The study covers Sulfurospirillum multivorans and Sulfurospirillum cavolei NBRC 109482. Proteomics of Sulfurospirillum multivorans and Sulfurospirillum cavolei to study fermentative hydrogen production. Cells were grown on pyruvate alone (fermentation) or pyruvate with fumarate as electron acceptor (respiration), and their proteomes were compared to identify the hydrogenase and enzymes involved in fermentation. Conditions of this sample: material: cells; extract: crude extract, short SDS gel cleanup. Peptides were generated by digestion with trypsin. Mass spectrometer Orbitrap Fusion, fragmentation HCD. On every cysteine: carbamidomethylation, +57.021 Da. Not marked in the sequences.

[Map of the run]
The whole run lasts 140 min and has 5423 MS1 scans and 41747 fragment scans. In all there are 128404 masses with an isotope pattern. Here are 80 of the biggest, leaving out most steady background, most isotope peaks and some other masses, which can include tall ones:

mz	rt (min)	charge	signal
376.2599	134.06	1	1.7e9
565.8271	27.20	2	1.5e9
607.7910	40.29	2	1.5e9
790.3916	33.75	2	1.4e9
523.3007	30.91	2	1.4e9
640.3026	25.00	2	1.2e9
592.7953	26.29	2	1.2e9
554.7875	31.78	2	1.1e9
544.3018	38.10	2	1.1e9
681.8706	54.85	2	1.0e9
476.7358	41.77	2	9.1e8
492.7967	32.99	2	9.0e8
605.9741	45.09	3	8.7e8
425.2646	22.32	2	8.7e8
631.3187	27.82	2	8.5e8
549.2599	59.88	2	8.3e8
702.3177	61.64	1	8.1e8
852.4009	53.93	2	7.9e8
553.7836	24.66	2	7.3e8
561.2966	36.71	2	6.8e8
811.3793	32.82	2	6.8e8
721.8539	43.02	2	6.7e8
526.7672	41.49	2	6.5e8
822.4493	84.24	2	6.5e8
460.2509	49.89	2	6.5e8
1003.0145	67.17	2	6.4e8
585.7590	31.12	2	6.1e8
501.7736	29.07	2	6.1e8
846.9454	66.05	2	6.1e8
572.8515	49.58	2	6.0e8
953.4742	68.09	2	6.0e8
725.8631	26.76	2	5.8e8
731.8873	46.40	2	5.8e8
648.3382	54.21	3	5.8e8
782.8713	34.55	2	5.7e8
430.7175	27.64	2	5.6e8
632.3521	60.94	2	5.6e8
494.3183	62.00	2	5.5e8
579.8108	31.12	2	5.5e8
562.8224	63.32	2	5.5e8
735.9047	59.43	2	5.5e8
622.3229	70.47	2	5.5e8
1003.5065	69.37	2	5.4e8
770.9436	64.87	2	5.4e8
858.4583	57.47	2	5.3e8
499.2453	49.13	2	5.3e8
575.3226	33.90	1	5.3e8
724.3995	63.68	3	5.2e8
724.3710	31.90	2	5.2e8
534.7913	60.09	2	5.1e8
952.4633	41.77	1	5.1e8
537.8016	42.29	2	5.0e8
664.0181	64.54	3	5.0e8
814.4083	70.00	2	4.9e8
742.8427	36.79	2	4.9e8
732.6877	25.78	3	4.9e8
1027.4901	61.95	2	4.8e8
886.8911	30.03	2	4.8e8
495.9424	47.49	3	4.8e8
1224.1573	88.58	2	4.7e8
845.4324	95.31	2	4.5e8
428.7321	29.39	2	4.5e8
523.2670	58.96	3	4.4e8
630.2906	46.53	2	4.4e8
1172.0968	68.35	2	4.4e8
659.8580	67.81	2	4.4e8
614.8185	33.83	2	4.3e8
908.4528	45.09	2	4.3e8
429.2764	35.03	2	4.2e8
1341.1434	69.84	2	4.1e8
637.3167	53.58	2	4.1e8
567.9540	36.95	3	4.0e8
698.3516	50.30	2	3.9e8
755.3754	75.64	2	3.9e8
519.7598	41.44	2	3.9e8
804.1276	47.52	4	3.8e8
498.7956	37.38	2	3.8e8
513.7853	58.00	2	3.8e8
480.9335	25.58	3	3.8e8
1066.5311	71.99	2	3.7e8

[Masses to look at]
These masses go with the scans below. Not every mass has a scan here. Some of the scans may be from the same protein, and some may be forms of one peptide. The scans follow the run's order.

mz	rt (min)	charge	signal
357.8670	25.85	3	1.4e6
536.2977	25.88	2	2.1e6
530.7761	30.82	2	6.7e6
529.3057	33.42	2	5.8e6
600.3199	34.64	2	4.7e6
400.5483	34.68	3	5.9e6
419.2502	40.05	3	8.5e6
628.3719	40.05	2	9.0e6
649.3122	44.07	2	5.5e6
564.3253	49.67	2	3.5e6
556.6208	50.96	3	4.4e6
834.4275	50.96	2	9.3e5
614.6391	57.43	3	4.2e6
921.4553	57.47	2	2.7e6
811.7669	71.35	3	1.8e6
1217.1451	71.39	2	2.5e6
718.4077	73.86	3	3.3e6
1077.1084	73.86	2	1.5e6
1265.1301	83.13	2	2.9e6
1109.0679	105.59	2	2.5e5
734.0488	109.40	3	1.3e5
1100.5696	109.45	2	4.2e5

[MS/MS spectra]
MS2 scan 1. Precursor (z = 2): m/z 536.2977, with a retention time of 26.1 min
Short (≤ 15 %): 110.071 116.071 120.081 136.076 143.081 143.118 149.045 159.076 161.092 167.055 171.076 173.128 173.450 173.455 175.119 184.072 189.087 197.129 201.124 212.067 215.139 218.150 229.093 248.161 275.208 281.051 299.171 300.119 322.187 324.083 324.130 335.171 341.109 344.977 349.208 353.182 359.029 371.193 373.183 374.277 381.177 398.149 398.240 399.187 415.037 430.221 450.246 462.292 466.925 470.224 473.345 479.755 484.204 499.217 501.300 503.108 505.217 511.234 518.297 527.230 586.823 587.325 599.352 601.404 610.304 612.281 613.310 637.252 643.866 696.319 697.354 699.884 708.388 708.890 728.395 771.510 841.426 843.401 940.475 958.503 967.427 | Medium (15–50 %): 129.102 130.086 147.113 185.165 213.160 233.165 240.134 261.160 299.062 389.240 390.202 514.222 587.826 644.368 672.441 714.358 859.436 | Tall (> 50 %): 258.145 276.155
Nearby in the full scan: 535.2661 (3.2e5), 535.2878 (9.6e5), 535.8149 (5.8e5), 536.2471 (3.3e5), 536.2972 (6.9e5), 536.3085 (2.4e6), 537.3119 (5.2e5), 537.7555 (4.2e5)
Interpreted peaks:
  110.071 imm H
  129.102 y1-H2O
  130.086 y1-NH3
  147.113 y1
  185.165 a2
  213.160 b2
  248.161 y2
  349.208 y3
  398.149 internal MEH
  430.221 y7++
  462.292 y4
  479.755 y8++
  511.234 internal MEHI
  599.352 y5
  610.304 b5
  728.395 y6
  841.426 y7-H2O
  859.436 y7
  958.503 y8
Best hit: IVMEHITTK
Match confidence: 99%
Alternative assignments: none
Protein: Dihydroorotase (pyrC, A0AA86AJA3)
Likely also present: NNETYQFR/2 at m/z 536.25, with y1 175.119, b2 229.093, y2 322.187, y3 450.246, y4 613.310, y5 714.358, y6 843.401

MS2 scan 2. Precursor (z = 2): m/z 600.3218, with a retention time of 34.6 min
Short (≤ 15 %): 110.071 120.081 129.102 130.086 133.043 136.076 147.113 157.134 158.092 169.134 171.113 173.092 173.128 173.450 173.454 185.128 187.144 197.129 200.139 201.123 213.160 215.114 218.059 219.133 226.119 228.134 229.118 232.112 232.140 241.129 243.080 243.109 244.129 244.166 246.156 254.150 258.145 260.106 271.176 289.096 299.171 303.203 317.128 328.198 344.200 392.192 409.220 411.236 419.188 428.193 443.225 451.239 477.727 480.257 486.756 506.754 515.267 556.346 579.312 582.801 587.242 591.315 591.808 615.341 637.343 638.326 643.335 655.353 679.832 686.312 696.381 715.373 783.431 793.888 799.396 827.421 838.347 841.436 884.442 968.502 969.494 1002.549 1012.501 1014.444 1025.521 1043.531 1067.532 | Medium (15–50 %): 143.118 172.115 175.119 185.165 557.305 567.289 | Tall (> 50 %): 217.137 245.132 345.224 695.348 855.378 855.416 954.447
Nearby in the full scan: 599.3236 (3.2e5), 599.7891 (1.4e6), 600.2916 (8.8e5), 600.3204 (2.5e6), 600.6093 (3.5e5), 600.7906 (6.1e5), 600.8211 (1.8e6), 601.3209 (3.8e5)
Interpreted peaks:
  143.118 a2
  158.092 y1-NH3
  171.113 b2
  175.119 y1
  200.139 a3
  215.114 y2-NH3
  228.134 b3
  232.140 y2
  260.106 internal AGM
  271.176 a4
  299.171 b4
  317.128 internal GAGM
  328.198 y3-NH3
  345.224 y3
  443.225 y4-NH3
  451.239 y8++
  486.756 y9++
  506.754 y10-NH3++
  515.267 y10++
  557.305 y5
  591.315 precursor-H2O++
  591.808 precursor-NH3++
  615.341 a7
  643.335 b7
  696.381 y6-NH3
  827.421 y7-NH3
  855.416 b9
  884.442 y8-NH3
  968.502 b10
  1012.501 y10-NH3
  1025.521 b11
Best hit: GLGAGMRPDIGR
Match confidence: 99%
Alternative assignments: none
Protein: Cell division protein FtsZ (ftsZ, A0AA86AMK4)

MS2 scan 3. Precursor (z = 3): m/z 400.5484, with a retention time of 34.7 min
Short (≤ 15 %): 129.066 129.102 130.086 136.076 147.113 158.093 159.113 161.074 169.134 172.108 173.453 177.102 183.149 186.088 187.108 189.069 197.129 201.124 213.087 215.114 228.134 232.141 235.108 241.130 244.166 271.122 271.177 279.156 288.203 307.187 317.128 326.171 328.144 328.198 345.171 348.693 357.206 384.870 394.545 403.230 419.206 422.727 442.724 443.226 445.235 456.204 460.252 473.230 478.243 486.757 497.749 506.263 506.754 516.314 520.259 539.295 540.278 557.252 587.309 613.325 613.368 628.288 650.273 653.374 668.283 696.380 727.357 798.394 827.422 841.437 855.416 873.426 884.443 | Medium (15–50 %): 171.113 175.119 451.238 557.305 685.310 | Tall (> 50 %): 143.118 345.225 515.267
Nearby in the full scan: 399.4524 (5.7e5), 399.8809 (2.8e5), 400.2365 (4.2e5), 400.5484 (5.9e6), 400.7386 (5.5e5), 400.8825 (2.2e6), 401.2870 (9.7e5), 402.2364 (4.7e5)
Same neutral mass as scan 2, in a different charge state and at about the same time. Shared peaks include that scan's b9, y1, y2, y3, y5, y8++, y9++ and y10++.
Interpreted peaks:
  129.066 internal GA
  143.118 a2
  158.093 y1-NH3
  161.074 internal GM-CO
  171.113 b2
  175.119 y1
  186.088 internal GAG
  189.069 internal GM
  213.087 internal PD
  215.114 y2-NH3
  228.134 b3
  232.141 y2
  279.156 y5++
  317.128 internal GAGM
  326.171 internal PDI
  328.198 y3-NH3
  345.171 internal GMR
  345.225 y3
  348.693 y6-NH3++
  357.206 y6++
  394.545 precursor-H2O+++
  419.206 b9-H2O++
  422.727 y7++
  442.724 y8-NH3++
  443.226 y4-NH3
  451.238 y8++
  460.252 y4
  478.243 y9-NH3++
  486.757 y9++
  506.263 y10-H2O++
  506.754 y10-NH3++
  515.267 y10++
  539.295 y5-H2O
  540.278 y5-NH3
  557.305 y5
  696.380 y6-NH3
  827.422 y7-NH3
  855.416 b9
  884.443 y8-NH3
Best hit: GLGAGMRPDIGR
Match confidence: 99%
Alternative assignments: none
Protein: Cell division protein FtsZ (ftsZ, A0AA86AMK4)

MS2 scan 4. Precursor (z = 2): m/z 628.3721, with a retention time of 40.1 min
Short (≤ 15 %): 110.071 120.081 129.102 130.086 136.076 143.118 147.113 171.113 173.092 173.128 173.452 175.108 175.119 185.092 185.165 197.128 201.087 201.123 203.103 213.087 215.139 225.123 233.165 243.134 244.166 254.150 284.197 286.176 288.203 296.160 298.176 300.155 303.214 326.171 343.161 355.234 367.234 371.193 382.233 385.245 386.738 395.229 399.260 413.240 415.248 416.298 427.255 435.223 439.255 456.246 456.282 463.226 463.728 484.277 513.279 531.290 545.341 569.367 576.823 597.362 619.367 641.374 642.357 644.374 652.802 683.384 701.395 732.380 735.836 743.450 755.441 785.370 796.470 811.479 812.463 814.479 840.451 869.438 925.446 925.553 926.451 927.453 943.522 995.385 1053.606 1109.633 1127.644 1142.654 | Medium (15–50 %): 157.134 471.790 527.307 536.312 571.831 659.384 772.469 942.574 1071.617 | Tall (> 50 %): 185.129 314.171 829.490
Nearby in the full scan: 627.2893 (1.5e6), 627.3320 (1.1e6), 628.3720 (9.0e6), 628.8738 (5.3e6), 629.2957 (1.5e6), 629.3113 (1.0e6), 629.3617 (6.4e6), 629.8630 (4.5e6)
Interpreted peaks:
  129.102 y1-H2O
  130.086 y1-NH3
  143.118 internal LG-CO
  147.113 y1
  157.134 a2
  171.113 internal LG
  173.092 internal AE-CO
  185.129 b2
  201.087 internal AE
  215.139 internal EL-CO
  225.123 internal EL-H2O
  243.134 internal EL
  284.197 internal LGI
  286.176 a3
  296.160 b3-H2O
  300.155 internal ELG
  303.214 y2
  314.171 b3
  371.193 internal AELG
  386.738 y6++
  399.260 a4
  413.240 internal ELGI
  415.248 y7++
  416.298 y3
  427.255 b4
  456.282 a5
  471.790 y8++
  484.277 b5
  513.279 internal NELR
  527.307 y9-H2O++
  536.312 y9++
  545.341 y4
  569.367 a6
  571.831 y10++
  597.362 b6
  619.367 precursor-H2O++
  641.374 y5-H2O
  642.357 y5-NH3
  659.384 y5
  755.441 y6-NH3
  772.469 y6
  811.479 y7-H2O
  812.463 y7-NH3
  829.490 y7
  840.451 b8
  925.553 y8-NH3
  942.574 y8
  1053.606 y9-H2O
  1071.617 y9
  1109.633 b10
  1142.654 y10
Best hit: LAELGINELRK
Match confidence: 99%
Alternative assignments: none
Protein: Cell division protein FtsZ (ftsZ, A0AA86AMK4)

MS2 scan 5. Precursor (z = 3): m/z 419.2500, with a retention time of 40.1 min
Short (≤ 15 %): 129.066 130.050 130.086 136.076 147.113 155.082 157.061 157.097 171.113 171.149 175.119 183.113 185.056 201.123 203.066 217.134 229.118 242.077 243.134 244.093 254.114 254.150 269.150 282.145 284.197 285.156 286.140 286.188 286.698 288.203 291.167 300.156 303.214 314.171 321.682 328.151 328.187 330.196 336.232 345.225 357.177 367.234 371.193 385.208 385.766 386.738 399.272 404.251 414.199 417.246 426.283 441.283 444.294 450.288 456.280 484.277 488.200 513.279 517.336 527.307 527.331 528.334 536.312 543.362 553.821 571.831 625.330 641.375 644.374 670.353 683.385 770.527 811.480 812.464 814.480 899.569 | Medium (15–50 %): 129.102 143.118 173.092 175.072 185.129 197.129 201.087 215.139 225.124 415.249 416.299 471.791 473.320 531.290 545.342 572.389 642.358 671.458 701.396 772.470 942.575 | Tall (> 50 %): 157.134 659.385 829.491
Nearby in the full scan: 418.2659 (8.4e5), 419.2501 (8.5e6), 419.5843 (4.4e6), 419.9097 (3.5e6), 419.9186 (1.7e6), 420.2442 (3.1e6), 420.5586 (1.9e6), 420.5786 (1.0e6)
The same neutral mass as scan 4, at another charge and at about the same time. The peaks in common include scan 4's y6, y6++, y7, y7++, y8, y8++, y9++ and y10++.
Interpreted peaks:
  129.102 y1-H2O
  130.086 y1-NH3
  143.118 internal LG-CO
  147.113 y1
  157.134 a2
  171.113 internal LG
  173.092 internal AE-CO
  185.129 b2
  201.087 internal AE
  215.139 internal EL-CO
  225.124 internal EL-H2O
  243.134 internal EL
  244.093 internal NE
  282.145 internal ELG-H2O
  284.197 internal LGI
  285.156 internal GIN
  286.188 y2-NH3
  300.156 internal ELG
  303.214 y2
  314.171 b3
  321.682 y5-NH3++
  330.196 y5++
  357.177 internal INE
  371.193 internal AELG
  386.738 y6++
  399.272 y3-NH3
  414.199 internal GINE
  415.249 y7++
  416.299 y3
  456.280 a5
  471.791 y8++
  484.277 b5
  513.279 internal NELR
  527.307 y9-H2O++
  527.331 y4-H2O
  536.312 y9++
  545.342 y4
  571.831 y10++
  641.375 y5-H2O
  642.358 y5-NH3
  659.385 y5
  772.470 y6
  811.480 y7-H2O
  812.464 y7-NH3
  829.491 y7
  942.575 y8
Best hit: LAELGINELRK
Match confidence: 99%
Alternative assignments: none
Protein: Cell division protein FtsZ (ftsZ, A0AA86AMK4)

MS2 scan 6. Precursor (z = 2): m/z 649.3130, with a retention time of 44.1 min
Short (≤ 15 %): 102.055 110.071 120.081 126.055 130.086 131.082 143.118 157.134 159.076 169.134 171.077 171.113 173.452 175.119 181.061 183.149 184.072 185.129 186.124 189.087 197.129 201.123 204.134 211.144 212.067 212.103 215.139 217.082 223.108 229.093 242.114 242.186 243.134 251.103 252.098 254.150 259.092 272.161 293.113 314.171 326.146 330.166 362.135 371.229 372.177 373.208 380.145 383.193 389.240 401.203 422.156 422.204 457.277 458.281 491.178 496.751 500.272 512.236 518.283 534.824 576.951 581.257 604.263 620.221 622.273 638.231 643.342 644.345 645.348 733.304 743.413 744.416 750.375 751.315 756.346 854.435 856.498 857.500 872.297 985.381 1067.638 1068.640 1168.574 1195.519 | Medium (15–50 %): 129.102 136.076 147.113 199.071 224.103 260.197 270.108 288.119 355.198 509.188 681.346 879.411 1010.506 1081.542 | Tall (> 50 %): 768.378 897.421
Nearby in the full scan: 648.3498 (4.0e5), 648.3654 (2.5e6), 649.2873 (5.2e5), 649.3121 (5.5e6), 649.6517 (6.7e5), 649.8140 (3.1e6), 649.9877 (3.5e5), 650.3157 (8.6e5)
Interpreted peaks:
  102.055 a1
  129.102 y1-H2O
  130.086 y1-NH3
  131.082 internal SA-CO
  136.076 imm Y
  147.113 y1
  157.134 internal AL-CO
  159.076 internal SA
  185.129 internal AL
  189.087 a2
  199.071 b2-H2O
  215.139 internal LE-CO
  217.082 b2
  223.108 internal SY-CO
  242.186 y2-H2O
  243.134 internal LE
  251.103 internal SY
  254.150 internal SAL-H2O
  259.092 internal EE
  260.197 y2
  270.108 b3-H2O
  272.161 internal SAL
  288.119 b3
  293.113 internal YE
  314.171 internal ALE
  330.166 internal LES
  362.135 internal ESY-H2O
  371.229 y3-H2O
  372.177 internal EEI
  373.208 a4
  380.145 internal ESY
  383.193 b4-H2O
  389.240 y3
  401.203 b4
  422.156 internal YEE
  496.751 y8-H2O++
  500.272 y4-H2O
  509.188 internal ESYE
  512.236 b5-H2O
  518.283 y4
  681.346 y5
  750.375 y6-H2O
  768.378 y6
  879.411 y7-H2O
  897.421 y7
  1010.506 y8
  1081.542 y9
  1168.574 y10
Best hit: ESALESYEEIK
Match confidence: 99%
Alternative assignments: none
Protein: Cell division protein FtsZ (ftsZ, A0AA86AMK4)

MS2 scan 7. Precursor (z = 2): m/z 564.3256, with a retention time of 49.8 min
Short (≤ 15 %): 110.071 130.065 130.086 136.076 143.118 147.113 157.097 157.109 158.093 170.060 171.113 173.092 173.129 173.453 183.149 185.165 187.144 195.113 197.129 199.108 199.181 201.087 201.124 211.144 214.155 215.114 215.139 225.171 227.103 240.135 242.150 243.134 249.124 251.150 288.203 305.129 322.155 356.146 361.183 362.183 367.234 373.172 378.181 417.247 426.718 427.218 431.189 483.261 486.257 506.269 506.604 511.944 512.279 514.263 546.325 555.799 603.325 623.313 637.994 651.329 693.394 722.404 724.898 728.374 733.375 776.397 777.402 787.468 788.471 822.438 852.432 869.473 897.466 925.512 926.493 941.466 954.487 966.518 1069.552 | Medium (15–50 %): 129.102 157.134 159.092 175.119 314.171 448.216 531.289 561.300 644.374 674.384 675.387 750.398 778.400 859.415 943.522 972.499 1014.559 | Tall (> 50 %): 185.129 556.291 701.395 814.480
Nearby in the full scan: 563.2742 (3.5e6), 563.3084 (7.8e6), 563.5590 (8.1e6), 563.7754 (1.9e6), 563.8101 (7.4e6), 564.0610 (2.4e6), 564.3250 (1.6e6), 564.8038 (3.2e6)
Against scan 5, the neutral mass is about 128.09 Da lighter. Recurring here: that scan's b2 and b3. Shifted by that mass: scan 5's y2 to 175.119 (y1 here), y3 to 288.203 (y2 here), y4 to 417.247 (y3 here), y5 to 531.289 (y4 here), y6 to 644.374 (y5 here).
Interpreted peaks:
  157.109 y1-H2O
  157.134 a2
  158.093 y1-NH3
  175.119 y1
  185.129 b2
  288.203 y2
  314.171 b3
  417.247 y3
  514.263 y4-NH3
  531.289 y4
  644.374 y5
  693.394 b7-H2O
  701.395 y6
  814.480 y7
  822.438 b8-H2O
  925.512 y8-H2O
  926.493 y8-NH3
  943.522 y8
  1014.559 y9
Best hit: LAELGINELR
Match confidence: 99%
Alternative assignments: none
Protein: Cell division protein FtsZ (ftsZ, A0AA86AMK4)
Likely also present: KEDIHIDLKENQLIISGER/4 at m/z 563.31, with y3 361.183, b3 373.172, y4 448.216, b4 486.257, y5 561.300, b5 623.313, y6 674.384, y7 787.468

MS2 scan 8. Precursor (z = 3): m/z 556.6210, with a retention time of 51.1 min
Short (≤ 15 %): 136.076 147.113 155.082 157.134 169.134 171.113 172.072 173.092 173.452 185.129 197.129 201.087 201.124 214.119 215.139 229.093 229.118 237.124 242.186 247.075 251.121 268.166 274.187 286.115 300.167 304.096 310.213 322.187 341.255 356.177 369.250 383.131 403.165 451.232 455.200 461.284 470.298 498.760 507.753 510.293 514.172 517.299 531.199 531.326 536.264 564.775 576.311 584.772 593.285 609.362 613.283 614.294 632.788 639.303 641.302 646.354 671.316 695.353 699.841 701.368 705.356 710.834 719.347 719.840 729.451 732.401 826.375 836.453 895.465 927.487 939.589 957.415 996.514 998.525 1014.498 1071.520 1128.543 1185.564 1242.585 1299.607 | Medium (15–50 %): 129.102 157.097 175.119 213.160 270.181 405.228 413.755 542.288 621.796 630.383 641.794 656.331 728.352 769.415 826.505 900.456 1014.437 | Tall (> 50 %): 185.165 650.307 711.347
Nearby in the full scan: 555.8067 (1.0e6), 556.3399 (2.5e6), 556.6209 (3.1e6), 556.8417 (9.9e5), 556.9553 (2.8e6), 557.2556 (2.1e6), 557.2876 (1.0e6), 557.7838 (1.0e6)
Interpreted peaks:
  129.102 internal GV-CO
  157.097 internal GV
  171.113 internal IG
  172.072 internal GN
  175.119 y1
  185.165 a2
  213.160 b2
  214.119 internal GVG
  229.093 internal GGN
  242.186 a3
  270.181 b3
  274.187 y2
  286.115 internal GGGN
  341.255 a4
  369.250 b4
  405.228 y3
  507.753 y8++
  536.264 y9++
  542.288 y4
  564.775 y10++
  584.772 y11-NH3++
  593.285 y11++
  613.283 y12-NH3++
  621.796 y12++
  639.303 y5-NH3
  641.794 y13-NH3++
  650.307 y13++
  656.331 y5
  699.841 y14++
  719.840 y15-NH3++
  728.352 y15++
  769.415 y6
  900.456 y7
  1014.498 y8
  1071.520 y9
  1128.543 y10
  1185.564 y11
  1242.585 y12
  1299.607 y13
Best hit: VIGVGGGGGNMINHMVR
Match confidence: 99%
Alternative assignments: none
Protein: Cell division protein FtsZ (ftsZ, A0AA86AMK4)

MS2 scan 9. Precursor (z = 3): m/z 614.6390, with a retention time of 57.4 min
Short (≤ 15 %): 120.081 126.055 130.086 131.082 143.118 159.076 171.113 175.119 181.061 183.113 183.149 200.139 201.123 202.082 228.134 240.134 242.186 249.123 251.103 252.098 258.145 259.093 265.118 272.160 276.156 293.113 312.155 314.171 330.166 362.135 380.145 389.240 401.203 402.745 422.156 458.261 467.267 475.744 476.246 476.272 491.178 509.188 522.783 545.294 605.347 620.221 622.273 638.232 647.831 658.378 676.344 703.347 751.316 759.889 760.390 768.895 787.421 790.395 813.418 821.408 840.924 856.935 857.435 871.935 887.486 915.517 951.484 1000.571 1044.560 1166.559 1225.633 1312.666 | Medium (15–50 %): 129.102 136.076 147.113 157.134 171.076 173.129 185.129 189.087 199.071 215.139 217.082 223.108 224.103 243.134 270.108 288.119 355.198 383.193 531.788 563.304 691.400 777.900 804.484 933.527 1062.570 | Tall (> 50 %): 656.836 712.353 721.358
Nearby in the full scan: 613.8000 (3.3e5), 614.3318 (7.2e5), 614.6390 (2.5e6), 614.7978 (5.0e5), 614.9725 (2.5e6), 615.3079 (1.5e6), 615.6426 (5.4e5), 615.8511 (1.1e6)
Compared with scan 6, this peptide measures about 544.28 Da heavier. Recurring here: scan 6's b2, b3, b4 and y1. Moved by the same mass: scan 6's y2 to 804.484 (y7 here), y3 to 933.527 (y8 here), y4 to 1062.570 (y9 here), y5 to 1225.633 (y10 here), y6 to 1312.666 (y11 here).
Interpreted peaks:
  129.102 y1-H2O
  130.086 y1-NH3
  131.082 internal SA-CO
  136.076 imm Y
  147.113 y1
  157.134 internal AL-CO
  159.076 internal SA
  173.129 internal SL-CO
  183.113 internal SL-H2O
  185.129 internal AL
  189.087 a2
  199.071 b2-H2O
  201.123 internal SL
  215.139 internal LE-CO
  217.082 b2
  223.108 internal SY-CO
  242.186 internal IK
  243.134 internal LE
  251.103 internal SY
  258.145 y2-H2O
  259.093 internal EE
  265.118 internal YE-CO
  270.108 b3-H2O
  272.160 internal SAL
  276.156 y2
  288.119 b3
  293.113 internal YE
  312.155 internal LES-H2O
  314.171 internal ALE
  330.166 internal LES
  362.135 internal ESY-H2O
  380.145 internal ESY
  383.193 b4-H2O
  389.240 y3
  401.203 b4
  402.745 y7++
  422.156 internal YEE
  458.261 y4-H2O
  467.267 y8++
  476.272 y4
  509.188 internal ESYE
  522.783 y9-H2O++
  531.788 y9++
  545.294 y5-H2O
  563.304 y5
  647.831 y11-H2O++
  656.836 y11++
  691.400 y6
  712.353 y12-H2O++
  721.358 y12++
  768.895 y13-H2O++
  777.900 y13++
  804.484 y7
  813.418 y14++
  856.935 y15++
  857.435 y15++ M+1
  915.517 y8-H2O
  933.527 y8
  1044.560 y9-H2O
  1062.570 y9
  1225.633 y10
  1312.666 y11
Best hit: ESALESYEEIKSSLEK
Match confidence: 99%
Alternative assignments: none
Protein: Cell division protein FtsZ (ftsZ, A0AA86AMK4)

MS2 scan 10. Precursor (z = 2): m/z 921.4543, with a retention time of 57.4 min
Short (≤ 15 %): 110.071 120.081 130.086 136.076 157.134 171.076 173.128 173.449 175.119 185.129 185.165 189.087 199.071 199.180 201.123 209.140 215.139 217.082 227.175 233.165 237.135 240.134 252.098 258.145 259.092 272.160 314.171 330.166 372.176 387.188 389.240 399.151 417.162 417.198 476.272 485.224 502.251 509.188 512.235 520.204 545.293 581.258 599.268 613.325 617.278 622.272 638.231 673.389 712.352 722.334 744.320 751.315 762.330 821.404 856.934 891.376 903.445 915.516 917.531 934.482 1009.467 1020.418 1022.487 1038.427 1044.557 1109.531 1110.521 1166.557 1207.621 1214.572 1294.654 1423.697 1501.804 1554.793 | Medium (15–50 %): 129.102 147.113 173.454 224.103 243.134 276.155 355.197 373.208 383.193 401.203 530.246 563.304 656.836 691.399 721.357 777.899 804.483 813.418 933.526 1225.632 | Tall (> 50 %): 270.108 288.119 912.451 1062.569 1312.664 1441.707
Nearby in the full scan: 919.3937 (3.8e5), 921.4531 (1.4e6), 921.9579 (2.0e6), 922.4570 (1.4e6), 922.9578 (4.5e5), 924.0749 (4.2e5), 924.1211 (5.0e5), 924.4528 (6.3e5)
The same neutral mass as scan 9, in a different charge state and at about the same time. Shared peaks include scan 9's y9, y10, y11, y11++, y12++, y13++, y14++ and y15++.
Interpreted peaks:
  129.102 y1-H2O
  130.086 y1-NH3
  136.076 imm Y
  147.113 y1
  157.134 internal AL-CO
  173.128 internal SL-CO
  185.129 internal AL
  189.087 a2
  199.071 b2-H2O
  201.123 internal SL
  215.139 internal LE-CO
  217.082 b2
  243.134 internal LE
  258.145 y2-H2O
  259.092 internal EE
  270.108 b3-H2O
  272.160 internal SAL
  276.155 y2
  288.119 b3
  314.171 internal ALE
  330.166 internal LES
  372.176 internal EEI
  373.208 a4
  383.193 b4-H2O
  389.240 y3
  401.203 b4
  417.198 internal SSLE
  476.272 y4
  502.251 a5
  509.188 internal ESYE
  512.235 b5-H2O
  530.246 b5
  545.293 y5-H2O
  563.304 y5
  599.268 b6-H2O
  613.325 y10++
  617.278 b6
  656.836 y11++
  673.389 y6-H2O
  691.399 y6
  712.352 y12-H2O++
  721.357 y12++
  762.330 b7-H2O
  777.899 y13++
  804.483 y7
  813.418 y14++
  856.934 y15++
  891.376 b8-H2O
  912.451 precursor-H2O++
  915.516 y8-H2O
  933.526 y8
  1020.418 b9-H2O
  1038.427 b9
  1044.557 y9-H2O
  1062.569 y9
  1207.621 y10-H2O
  1225.632 y10
  1294.654 y11-H2O
  1312.664 y11
  1423.697 y12-H2O
  1441.707 y12
  1554.793 y13
Best hit: ESALESYEEIKSSLEK
Match confidence: 99%
Alternative assignments: none
Protein: Cell division protein FtsZ (ftsZ, A0AA86AMK4)

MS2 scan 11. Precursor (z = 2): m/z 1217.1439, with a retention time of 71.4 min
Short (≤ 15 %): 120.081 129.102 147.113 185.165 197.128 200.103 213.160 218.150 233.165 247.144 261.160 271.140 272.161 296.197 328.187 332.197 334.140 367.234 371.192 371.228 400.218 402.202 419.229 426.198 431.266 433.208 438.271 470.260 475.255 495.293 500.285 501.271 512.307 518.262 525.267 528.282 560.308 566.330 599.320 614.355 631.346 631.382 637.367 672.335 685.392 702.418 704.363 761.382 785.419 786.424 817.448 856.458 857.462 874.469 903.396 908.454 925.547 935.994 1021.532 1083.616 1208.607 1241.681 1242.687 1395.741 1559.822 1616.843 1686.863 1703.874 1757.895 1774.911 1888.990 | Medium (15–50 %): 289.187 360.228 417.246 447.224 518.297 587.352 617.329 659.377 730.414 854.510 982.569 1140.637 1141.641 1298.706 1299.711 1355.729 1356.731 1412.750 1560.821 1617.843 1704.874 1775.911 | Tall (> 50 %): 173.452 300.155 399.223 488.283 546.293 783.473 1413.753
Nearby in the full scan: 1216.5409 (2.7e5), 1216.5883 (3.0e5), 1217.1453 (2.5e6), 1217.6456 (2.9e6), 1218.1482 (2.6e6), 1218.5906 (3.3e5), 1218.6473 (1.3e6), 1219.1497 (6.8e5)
Interpreted peaks:
  120.081 imm F
  129.102 y1-H2O
  147.113 y1
  185.165 internal IV-CO
  197.128 internal PV
  200.103 internal AQ
  213.160 internal IV
  218.150 y2
  233.165 internal FI-CO
  247.144 internal VF
  261.160 internal FI
  271.140 internal AQA
  272.161 a3
  289.187 y3
  296.197 internal PVV
  300.155 b3
  328.187 internal DIV
  332.197 internal FIA
  360.228 internal IVF
  367.234 internal APVV
  371.228 a4
  399.223 b4
  400.218 y4-NH3
  417.246 y4
  419.229 internal FIAS
  431.266 internal VFIA
  475.255 internal DIVF
  488.283 y5
  495.293 internal PVVAQ
  518.297 a5
  528.282 b5-H2O
  546.293 b5
  566.330 internal PVVAQA
  587.352 y6
  631.382 a6
  659.377 b6
  702.418 a7
  730.414 b7
  783.473 y8
  817.448 b8
  854.510 y9
  856.458 b9-H2O
  874.469 b9
  925.547 y10
  935.994 y22-NH3++
  982.569 y11
  1021.532 b10
  1083.616 y12
  1140.637 y13
  1141.641 y13 M+1
  1241.681 y14
  1298.706 y15
  1299.711 y15 M+1
  1355.729 y16
  1356.731 y16 M+1
  1412.750 y17
  1413.753 y17 M+1
  1559.822 y18
  1616.843 y19
  1703.874 y20
  1757.895 y21-NH3
  1774.911 y21
  1775.911 y21 M+1
Best hit: ADIVFIASGFGGGTGTGAAPVVAQAAK
Match confidence: 99%
Alternative assignments: none
Protein: Cell division protein FtsZ (ftsZ, A0AA86AMK4)

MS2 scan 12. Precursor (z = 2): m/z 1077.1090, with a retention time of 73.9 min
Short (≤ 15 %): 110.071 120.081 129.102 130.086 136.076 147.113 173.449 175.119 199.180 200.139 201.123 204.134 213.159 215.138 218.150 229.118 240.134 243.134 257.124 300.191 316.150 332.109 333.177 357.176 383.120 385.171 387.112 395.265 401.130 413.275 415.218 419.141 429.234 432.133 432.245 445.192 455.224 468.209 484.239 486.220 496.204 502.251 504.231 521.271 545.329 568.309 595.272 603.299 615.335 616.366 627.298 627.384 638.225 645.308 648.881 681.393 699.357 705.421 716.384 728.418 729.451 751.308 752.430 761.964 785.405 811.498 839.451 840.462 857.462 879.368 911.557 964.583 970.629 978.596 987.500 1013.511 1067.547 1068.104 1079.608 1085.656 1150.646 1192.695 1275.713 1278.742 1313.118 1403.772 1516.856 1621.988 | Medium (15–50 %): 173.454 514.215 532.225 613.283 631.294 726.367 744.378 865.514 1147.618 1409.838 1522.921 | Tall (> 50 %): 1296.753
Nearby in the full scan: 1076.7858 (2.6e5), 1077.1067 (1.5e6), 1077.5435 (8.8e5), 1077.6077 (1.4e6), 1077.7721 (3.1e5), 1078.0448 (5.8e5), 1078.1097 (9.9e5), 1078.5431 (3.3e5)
Interpreted peaks:
  129.102 y1-H2O
  130.086 y1-NH3
  147.113 y1
  200.139 y2-H2O
  201.123 y2-NH3
  213.159 internal IV
  218.150 y2
  300.191 internal SIV
  316.150 y3-NH3
  332.109 b3
  333.177 y3
  401.130 b4-H2O
  413.275 internal SIVI
  415.218 y4-NH3
  419.141 b4
  432.245 y4
  455.224 internal PNDK
  504.231 a5
  514.215 b5-H2O
  532.225 b5
  545.329 y5
  568.309 internal PNDKL
  603.299 a6
  613.283 b6-H2O
  616.366 y6
  631.294 b6
  648.881 y12++
  681.393 internal PNDKLL
  705.421 y13++
  716.384 a7
  726.367 b7-H2O
  729.451 y7
  744.378 b7
  761.964 y14++
  811.498 y15++
  839.451 b8-H2O
  857.462 b8
  911.557 y17++
  970.629 y9
  1068.104 precursor-H2O++
  1085.656 y10
  1278.742 y12-H2O
  1296.753 y12
  1409.838 y13
  1522.921 y14
  1621.988 y15
Best hit: ESDSIVIIPNDKLLAIVDAK
Match confidence: 99%
Alternative assignments: none
Protein: Cell division protein FtsZ (ftsZ, A0AA86AMK4)
Likely also present: AGACDYIQKPFMIEELIR/2 at m/z 1077.54, with y1 175.119, b6 638.225, b7 751.308, b8 879.368, y9 1147.618, y10 1275.713, y11 1403.772, y12 1516.856

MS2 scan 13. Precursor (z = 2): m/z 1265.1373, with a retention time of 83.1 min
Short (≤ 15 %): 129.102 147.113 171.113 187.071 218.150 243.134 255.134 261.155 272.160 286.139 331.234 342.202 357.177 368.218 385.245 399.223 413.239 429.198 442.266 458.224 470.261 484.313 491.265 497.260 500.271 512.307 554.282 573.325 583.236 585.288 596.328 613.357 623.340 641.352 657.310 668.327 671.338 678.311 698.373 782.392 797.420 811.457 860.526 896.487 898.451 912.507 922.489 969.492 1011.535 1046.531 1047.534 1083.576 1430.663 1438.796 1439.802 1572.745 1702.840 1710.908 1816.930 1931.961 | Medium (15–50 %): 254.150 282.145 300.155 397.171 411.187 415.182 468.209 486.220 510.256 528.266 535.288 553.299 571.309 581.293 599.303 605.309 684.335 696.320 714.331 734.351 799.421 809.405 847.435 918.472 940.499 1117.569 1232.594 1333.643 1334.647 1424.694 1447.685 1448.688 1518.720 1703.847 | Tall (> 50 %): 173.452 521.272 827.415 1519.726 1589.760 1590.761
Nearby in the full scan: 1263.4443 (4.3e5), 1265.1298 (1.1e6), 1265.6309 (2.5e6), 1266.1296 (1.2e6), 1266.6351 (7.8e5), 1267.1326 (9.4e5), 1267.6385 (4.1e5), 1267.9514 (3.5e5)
Interpreted peaks:
  129.102 y1-H2O
  147.113 y1
  171.113 internal GI
  187.071 b2
  218.150 y2
  243.134 internal IE
  272.160 a3
  282.145 b3-H2O
  286.139 internal GID
  300.155 b3
  331.234 y3
  342.202 internal IDL
  357.177 internal LEN
  399.223 internal GIDL
  411.187 b4-H2O
  413.239 internal IEGI
  415.182 internal EGID
  429.198 b4
  458.224 a5
  468.209 b5-H2O
  486.220 b5
  491.265 y4
  571.309 a6
  581.293 b6-H2O
  599.303 b6
  605.309 y5
  696.320 b7-H2O
  714.331 b7
  734.351 y6
  799.421 a8
  809.405 b8-H2O
  827.415 b8
  847.435 y7
  912.507 a9
  918.472 y8
  922.489 b9-H2O
  940.499 b9
  1011.535 b10
  1046.531 y9
  1047.534 y9 M+1
  1117.569 y10
  1232.594 y11
  1333.643 y12
  1334.647 y12 M+1
  1430.663 y13-NH3
  1447.685 y13
  1448.688 y13 M+1
  1518.720 y14
  1572.745 y15-NH3
  1589.760 y15
  1590.761 y15 M+1
  1702.840 y16
Best hit: EGIEGIDLIAANTDAQALENCLAK
Match confidence: 90%
Alternative assignments: none
Protein: Cell division protein FtsZ (ftsZ, A0AA86AMK4)

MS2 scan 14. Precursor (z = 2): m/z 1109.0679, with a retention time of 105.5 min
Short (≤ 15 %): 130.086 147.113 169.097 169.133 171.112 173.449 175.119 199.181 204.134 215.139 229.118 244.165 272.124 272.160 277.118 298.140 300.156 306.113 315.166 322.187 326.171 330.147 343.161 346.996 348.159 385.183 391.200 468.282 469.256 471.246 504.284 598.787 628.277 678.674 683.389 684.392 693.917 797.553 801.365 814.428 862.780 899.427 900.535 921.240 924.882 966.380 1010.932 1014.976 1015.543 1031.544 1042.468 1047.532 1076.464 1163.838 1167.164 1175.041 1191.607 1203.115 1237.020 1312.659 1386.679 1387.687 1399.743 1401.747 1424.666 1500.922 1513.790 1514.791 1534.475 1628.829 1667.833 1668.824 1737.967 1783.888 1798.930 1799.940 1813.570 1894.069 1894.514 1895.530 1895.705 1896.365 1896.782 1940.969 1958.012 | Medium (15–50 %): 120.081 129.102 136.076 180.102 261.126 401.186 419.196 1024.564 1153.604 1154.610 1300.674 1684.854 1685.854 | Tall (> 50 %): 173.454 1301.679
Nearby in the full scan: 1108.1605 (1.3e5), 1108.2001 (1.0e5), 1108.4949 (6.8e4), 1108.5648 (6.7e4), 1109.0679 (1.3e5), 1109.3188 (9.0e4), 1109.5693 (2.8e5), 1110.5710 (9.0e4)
Interpreted peaks:
  120.081 imm F
  175.119 y1
  261.126 b2
  272.160 internal SAI
  306.113 internal M[Oxidation]SA
  322.187 y2
  330.147 b3-H2O
  348.159 b3
  385.183 internal GNNV
  391.200 a4
  401.186 b4-H2O
  419.196 b4
  468.282 b5-CH4SO
  469.256 y3
  683.389 y5
  684.392 y5 M+1
  814.428 y6
  899.427 b9-NH3
  1024.564 y8
  1153.604 y9
  1154.610 y9 M+1
  1300.674 y10
  1301.679 y10 M+1
  1399.743 y11
  1513.790 y12
  1514.791 y12 M+1
  1667.833 y14-NH3
  1668.824 y14-NH3 M+1
  1684.854 y14
  1685.854 y14 M+1
Best hit: IM[Oxidation]SAIGNNVFEPLMTLFFR selected as M+1
Match confidence: 95%
Alternative assignments: none
Protein: Dihydroorotase (pyrC, A0AA86AJA3)

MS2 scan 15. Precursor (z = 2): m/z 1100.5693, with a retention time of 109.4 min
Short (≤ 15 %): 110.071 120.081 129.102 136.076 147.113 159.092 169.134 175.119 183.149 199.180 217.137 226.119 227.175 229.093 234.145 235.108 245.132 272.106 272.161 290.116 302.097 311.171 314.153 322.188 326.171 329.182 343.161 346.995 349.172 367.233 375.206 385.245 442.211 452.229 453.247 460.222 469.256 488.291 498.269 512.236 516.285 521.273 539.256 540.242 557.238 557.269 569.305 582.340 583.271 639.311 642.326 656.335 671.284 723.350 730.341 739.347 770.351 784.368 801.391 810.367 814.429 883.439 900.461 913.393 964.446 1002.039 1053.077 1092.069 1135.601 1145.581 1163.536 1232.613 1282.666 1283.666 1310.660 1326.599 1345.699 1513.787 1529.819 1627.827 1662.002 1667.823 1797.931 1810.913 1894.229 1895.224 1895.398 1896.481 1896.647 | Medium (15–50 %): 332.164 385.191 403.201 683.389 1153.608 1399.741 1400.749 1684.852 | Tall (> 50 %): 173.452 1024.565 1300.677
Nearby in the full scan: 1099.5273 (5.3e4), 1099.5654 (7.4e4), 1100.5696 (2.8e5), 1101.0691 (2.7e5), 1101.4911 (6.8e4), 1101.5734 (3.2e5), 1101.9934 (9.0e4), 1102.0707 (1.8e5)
Interpreted peaks:
  120.081 imm F
  175.119 y1
  217.137 a2
  229.093 internal NN
  245.132 b2
  272.106 internal MSA-H2O
  272.161 internal SAI
  290.116 internal MSA
  314.153 b3-H2O
  322.188 y2
  329.182 internal SAIG
  332.164 b3
  375.206 a4
  385.191 b4-H2O
  403.201 b4
  452.229 y3-NH3
  469.256 y3
  488.291 a5
  516.285 b5
  582.340 y4
  642.326 y10-NH3++
  683.389 y5
  784.368 b8-NH3
  801.391 b8
  814.429 y6
  883.439 b9-NH3
  900.461 b9
  1024.565 y8
  1135.601 y9-H2O
  1153.608 y9
  1282.666 y10-H2O
  1283.666 y10-H2O M+1
  1300.677 y10
  1399.741 y11
  1400.749 y11 M+1
  1513.787 y12
  1627.827 y13
  1667.823 y14-NH3
  1684.852 y14
  1797.931 y15
Best hit: IMSAIGNNVFEPLMTLFFR
Match confidence: 99%
Alternative assignments: none
Protein: Dihydroorotase (pyrC, A0AA86AJA3)

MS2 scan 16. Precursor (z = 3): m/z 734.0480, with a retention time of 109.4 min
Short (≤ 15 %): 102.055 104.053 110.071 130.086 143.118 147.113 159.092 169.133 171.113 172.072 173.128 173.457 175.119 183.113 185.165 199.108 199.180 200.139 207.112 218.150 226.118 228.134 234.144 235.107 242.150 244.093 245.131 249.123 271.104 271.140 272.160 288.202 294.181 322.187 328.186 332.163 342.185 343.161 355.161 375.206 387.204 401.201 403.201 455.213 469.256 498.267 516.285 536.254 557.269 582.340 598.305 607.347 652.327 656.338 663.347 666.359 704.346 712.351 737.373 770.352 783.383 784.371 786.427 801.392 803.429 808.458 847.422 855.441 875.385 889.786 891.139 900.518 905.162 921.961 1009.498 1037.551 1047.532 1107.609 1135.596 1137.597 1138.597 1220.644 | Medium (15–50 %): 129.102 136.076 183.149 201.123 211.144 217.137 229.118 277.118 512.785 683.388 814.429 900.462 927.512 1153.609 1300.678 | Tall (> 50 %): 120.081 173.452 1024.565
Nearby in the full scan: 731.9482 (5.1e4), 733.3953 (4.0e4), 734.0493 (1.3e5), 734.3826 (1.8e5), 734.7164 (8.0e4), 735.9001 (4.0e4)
The same neutral mass as scan 15, at another charge and at about the same time. The peaks in common include that scan's y2, y3, y4, y5, y6, y8, y9 and y10.
Interpreted peaks:
  102.055 imm E
  104.053 imm M
  120.081 imm F
  143.118 internal IG-CO
  171.113 internal IG
  172.072 internal GN
  175.119 y1
  183.149 internal PL-CO
  211.144 internal PL
  217.137 a2
  242.150 internal AIG
  245.131 b2
  249.123 internal FE-CO
  272.160 internal SAI
  277.118 internal FE
  322.187 y2
  332.163 b3
  342.185 internal PLM
  375.206 a4
  403.201 b4
  469.256 y3
  512.785 y8++
  516.285 b5
  582.340 y4
  666.359 y5-NH3
  683.388 y5
  783.383 b8-H2O
  784.371 b8-NH3
  801.392 b8
  814.429 y6
  900.462 b9
  927.512 y7
  1024.565 y8
  1047.532 b10
  1135.596 y9-H2O
  1153.609 y9
  1300.678 y10
Best hit: IMSAIGNNVFEPLMTLFFR
Match confidence: 99%
Alternative assignments: none
Protein: Dihydroorotase (pyrC, A0AA86AJA3)

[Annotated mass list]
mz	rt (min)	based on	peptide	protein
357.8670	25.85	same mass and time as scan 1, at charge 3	IVMEHITTK	pyrC
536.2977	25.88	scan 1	IVMEHITTK	pyrC
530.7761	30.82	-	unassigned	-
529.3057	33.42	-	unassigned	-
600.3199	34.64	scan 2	GLGAGMRPDIGR	ftsZ
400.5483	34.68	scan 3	GLGAGMRPDIGR	ftsZ
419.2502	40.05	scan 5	LAELGINELRK	ftsZ
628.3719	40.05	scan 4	LAELGINELRK	ftsZ
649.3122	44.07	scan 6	ESALESYEEIK	ftsZ
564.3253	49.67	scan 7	LAELGINELR	ftsZ
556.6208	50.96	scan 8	VIGVGGGGGNMINHMVR	ftsZ
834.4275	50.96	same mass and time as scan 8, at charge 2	VIGVGGGGGNMINHMVR	ftsZ
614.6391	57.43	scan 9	ESALESYEEIKSSLEK	ftsZ
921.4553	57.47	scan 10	ESALESYEEIKSSLEK	ftsZ
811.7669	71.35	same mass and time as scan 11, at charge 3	ADIVFIASGFGGGTGTGAAPVVAQAAK	ftsZ
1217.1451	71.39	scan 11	ADIVFIASGFGGGTGTGAAPVVAQAAK	ftsZ
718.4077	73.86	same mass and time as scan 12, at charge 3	ESDSIVIIPNDKLLAIVDAK	ftsZ
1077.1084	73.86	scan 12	ESDSIVIIPNDKLLAIVDAK	ftsZ
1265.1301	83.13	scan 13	EGIEGIDLIAANTDAQALENCLAK	ftsZ
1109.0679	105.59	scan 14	IM[Oxidation]SAIGNNVFEPLMTLFFR selected as M+1	pyrC
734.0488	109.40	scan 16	IMSAIGNNVFEPLMTLFFR	pyrC
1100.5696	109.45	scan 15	IMSAIGNNVFEPLMTLFFR	pyrC

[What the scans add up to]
- Scans 1, 14, 15 and 16: 2 peptides of Dihydroorotase (pyrC, A0AA86AJA3). These scans cover residues 58-76 and 164-172 of its 335 residues.
- Scans 2, 3, 4, 5, 6, 7, 8, 9, 10, 11, 12 and 13: 9 peptides of Cell division protein FtsZ (ftsZ, A0AA86AMK4). These scans cover residues 19-59, 68-122 and 146-176 of its 372 residues.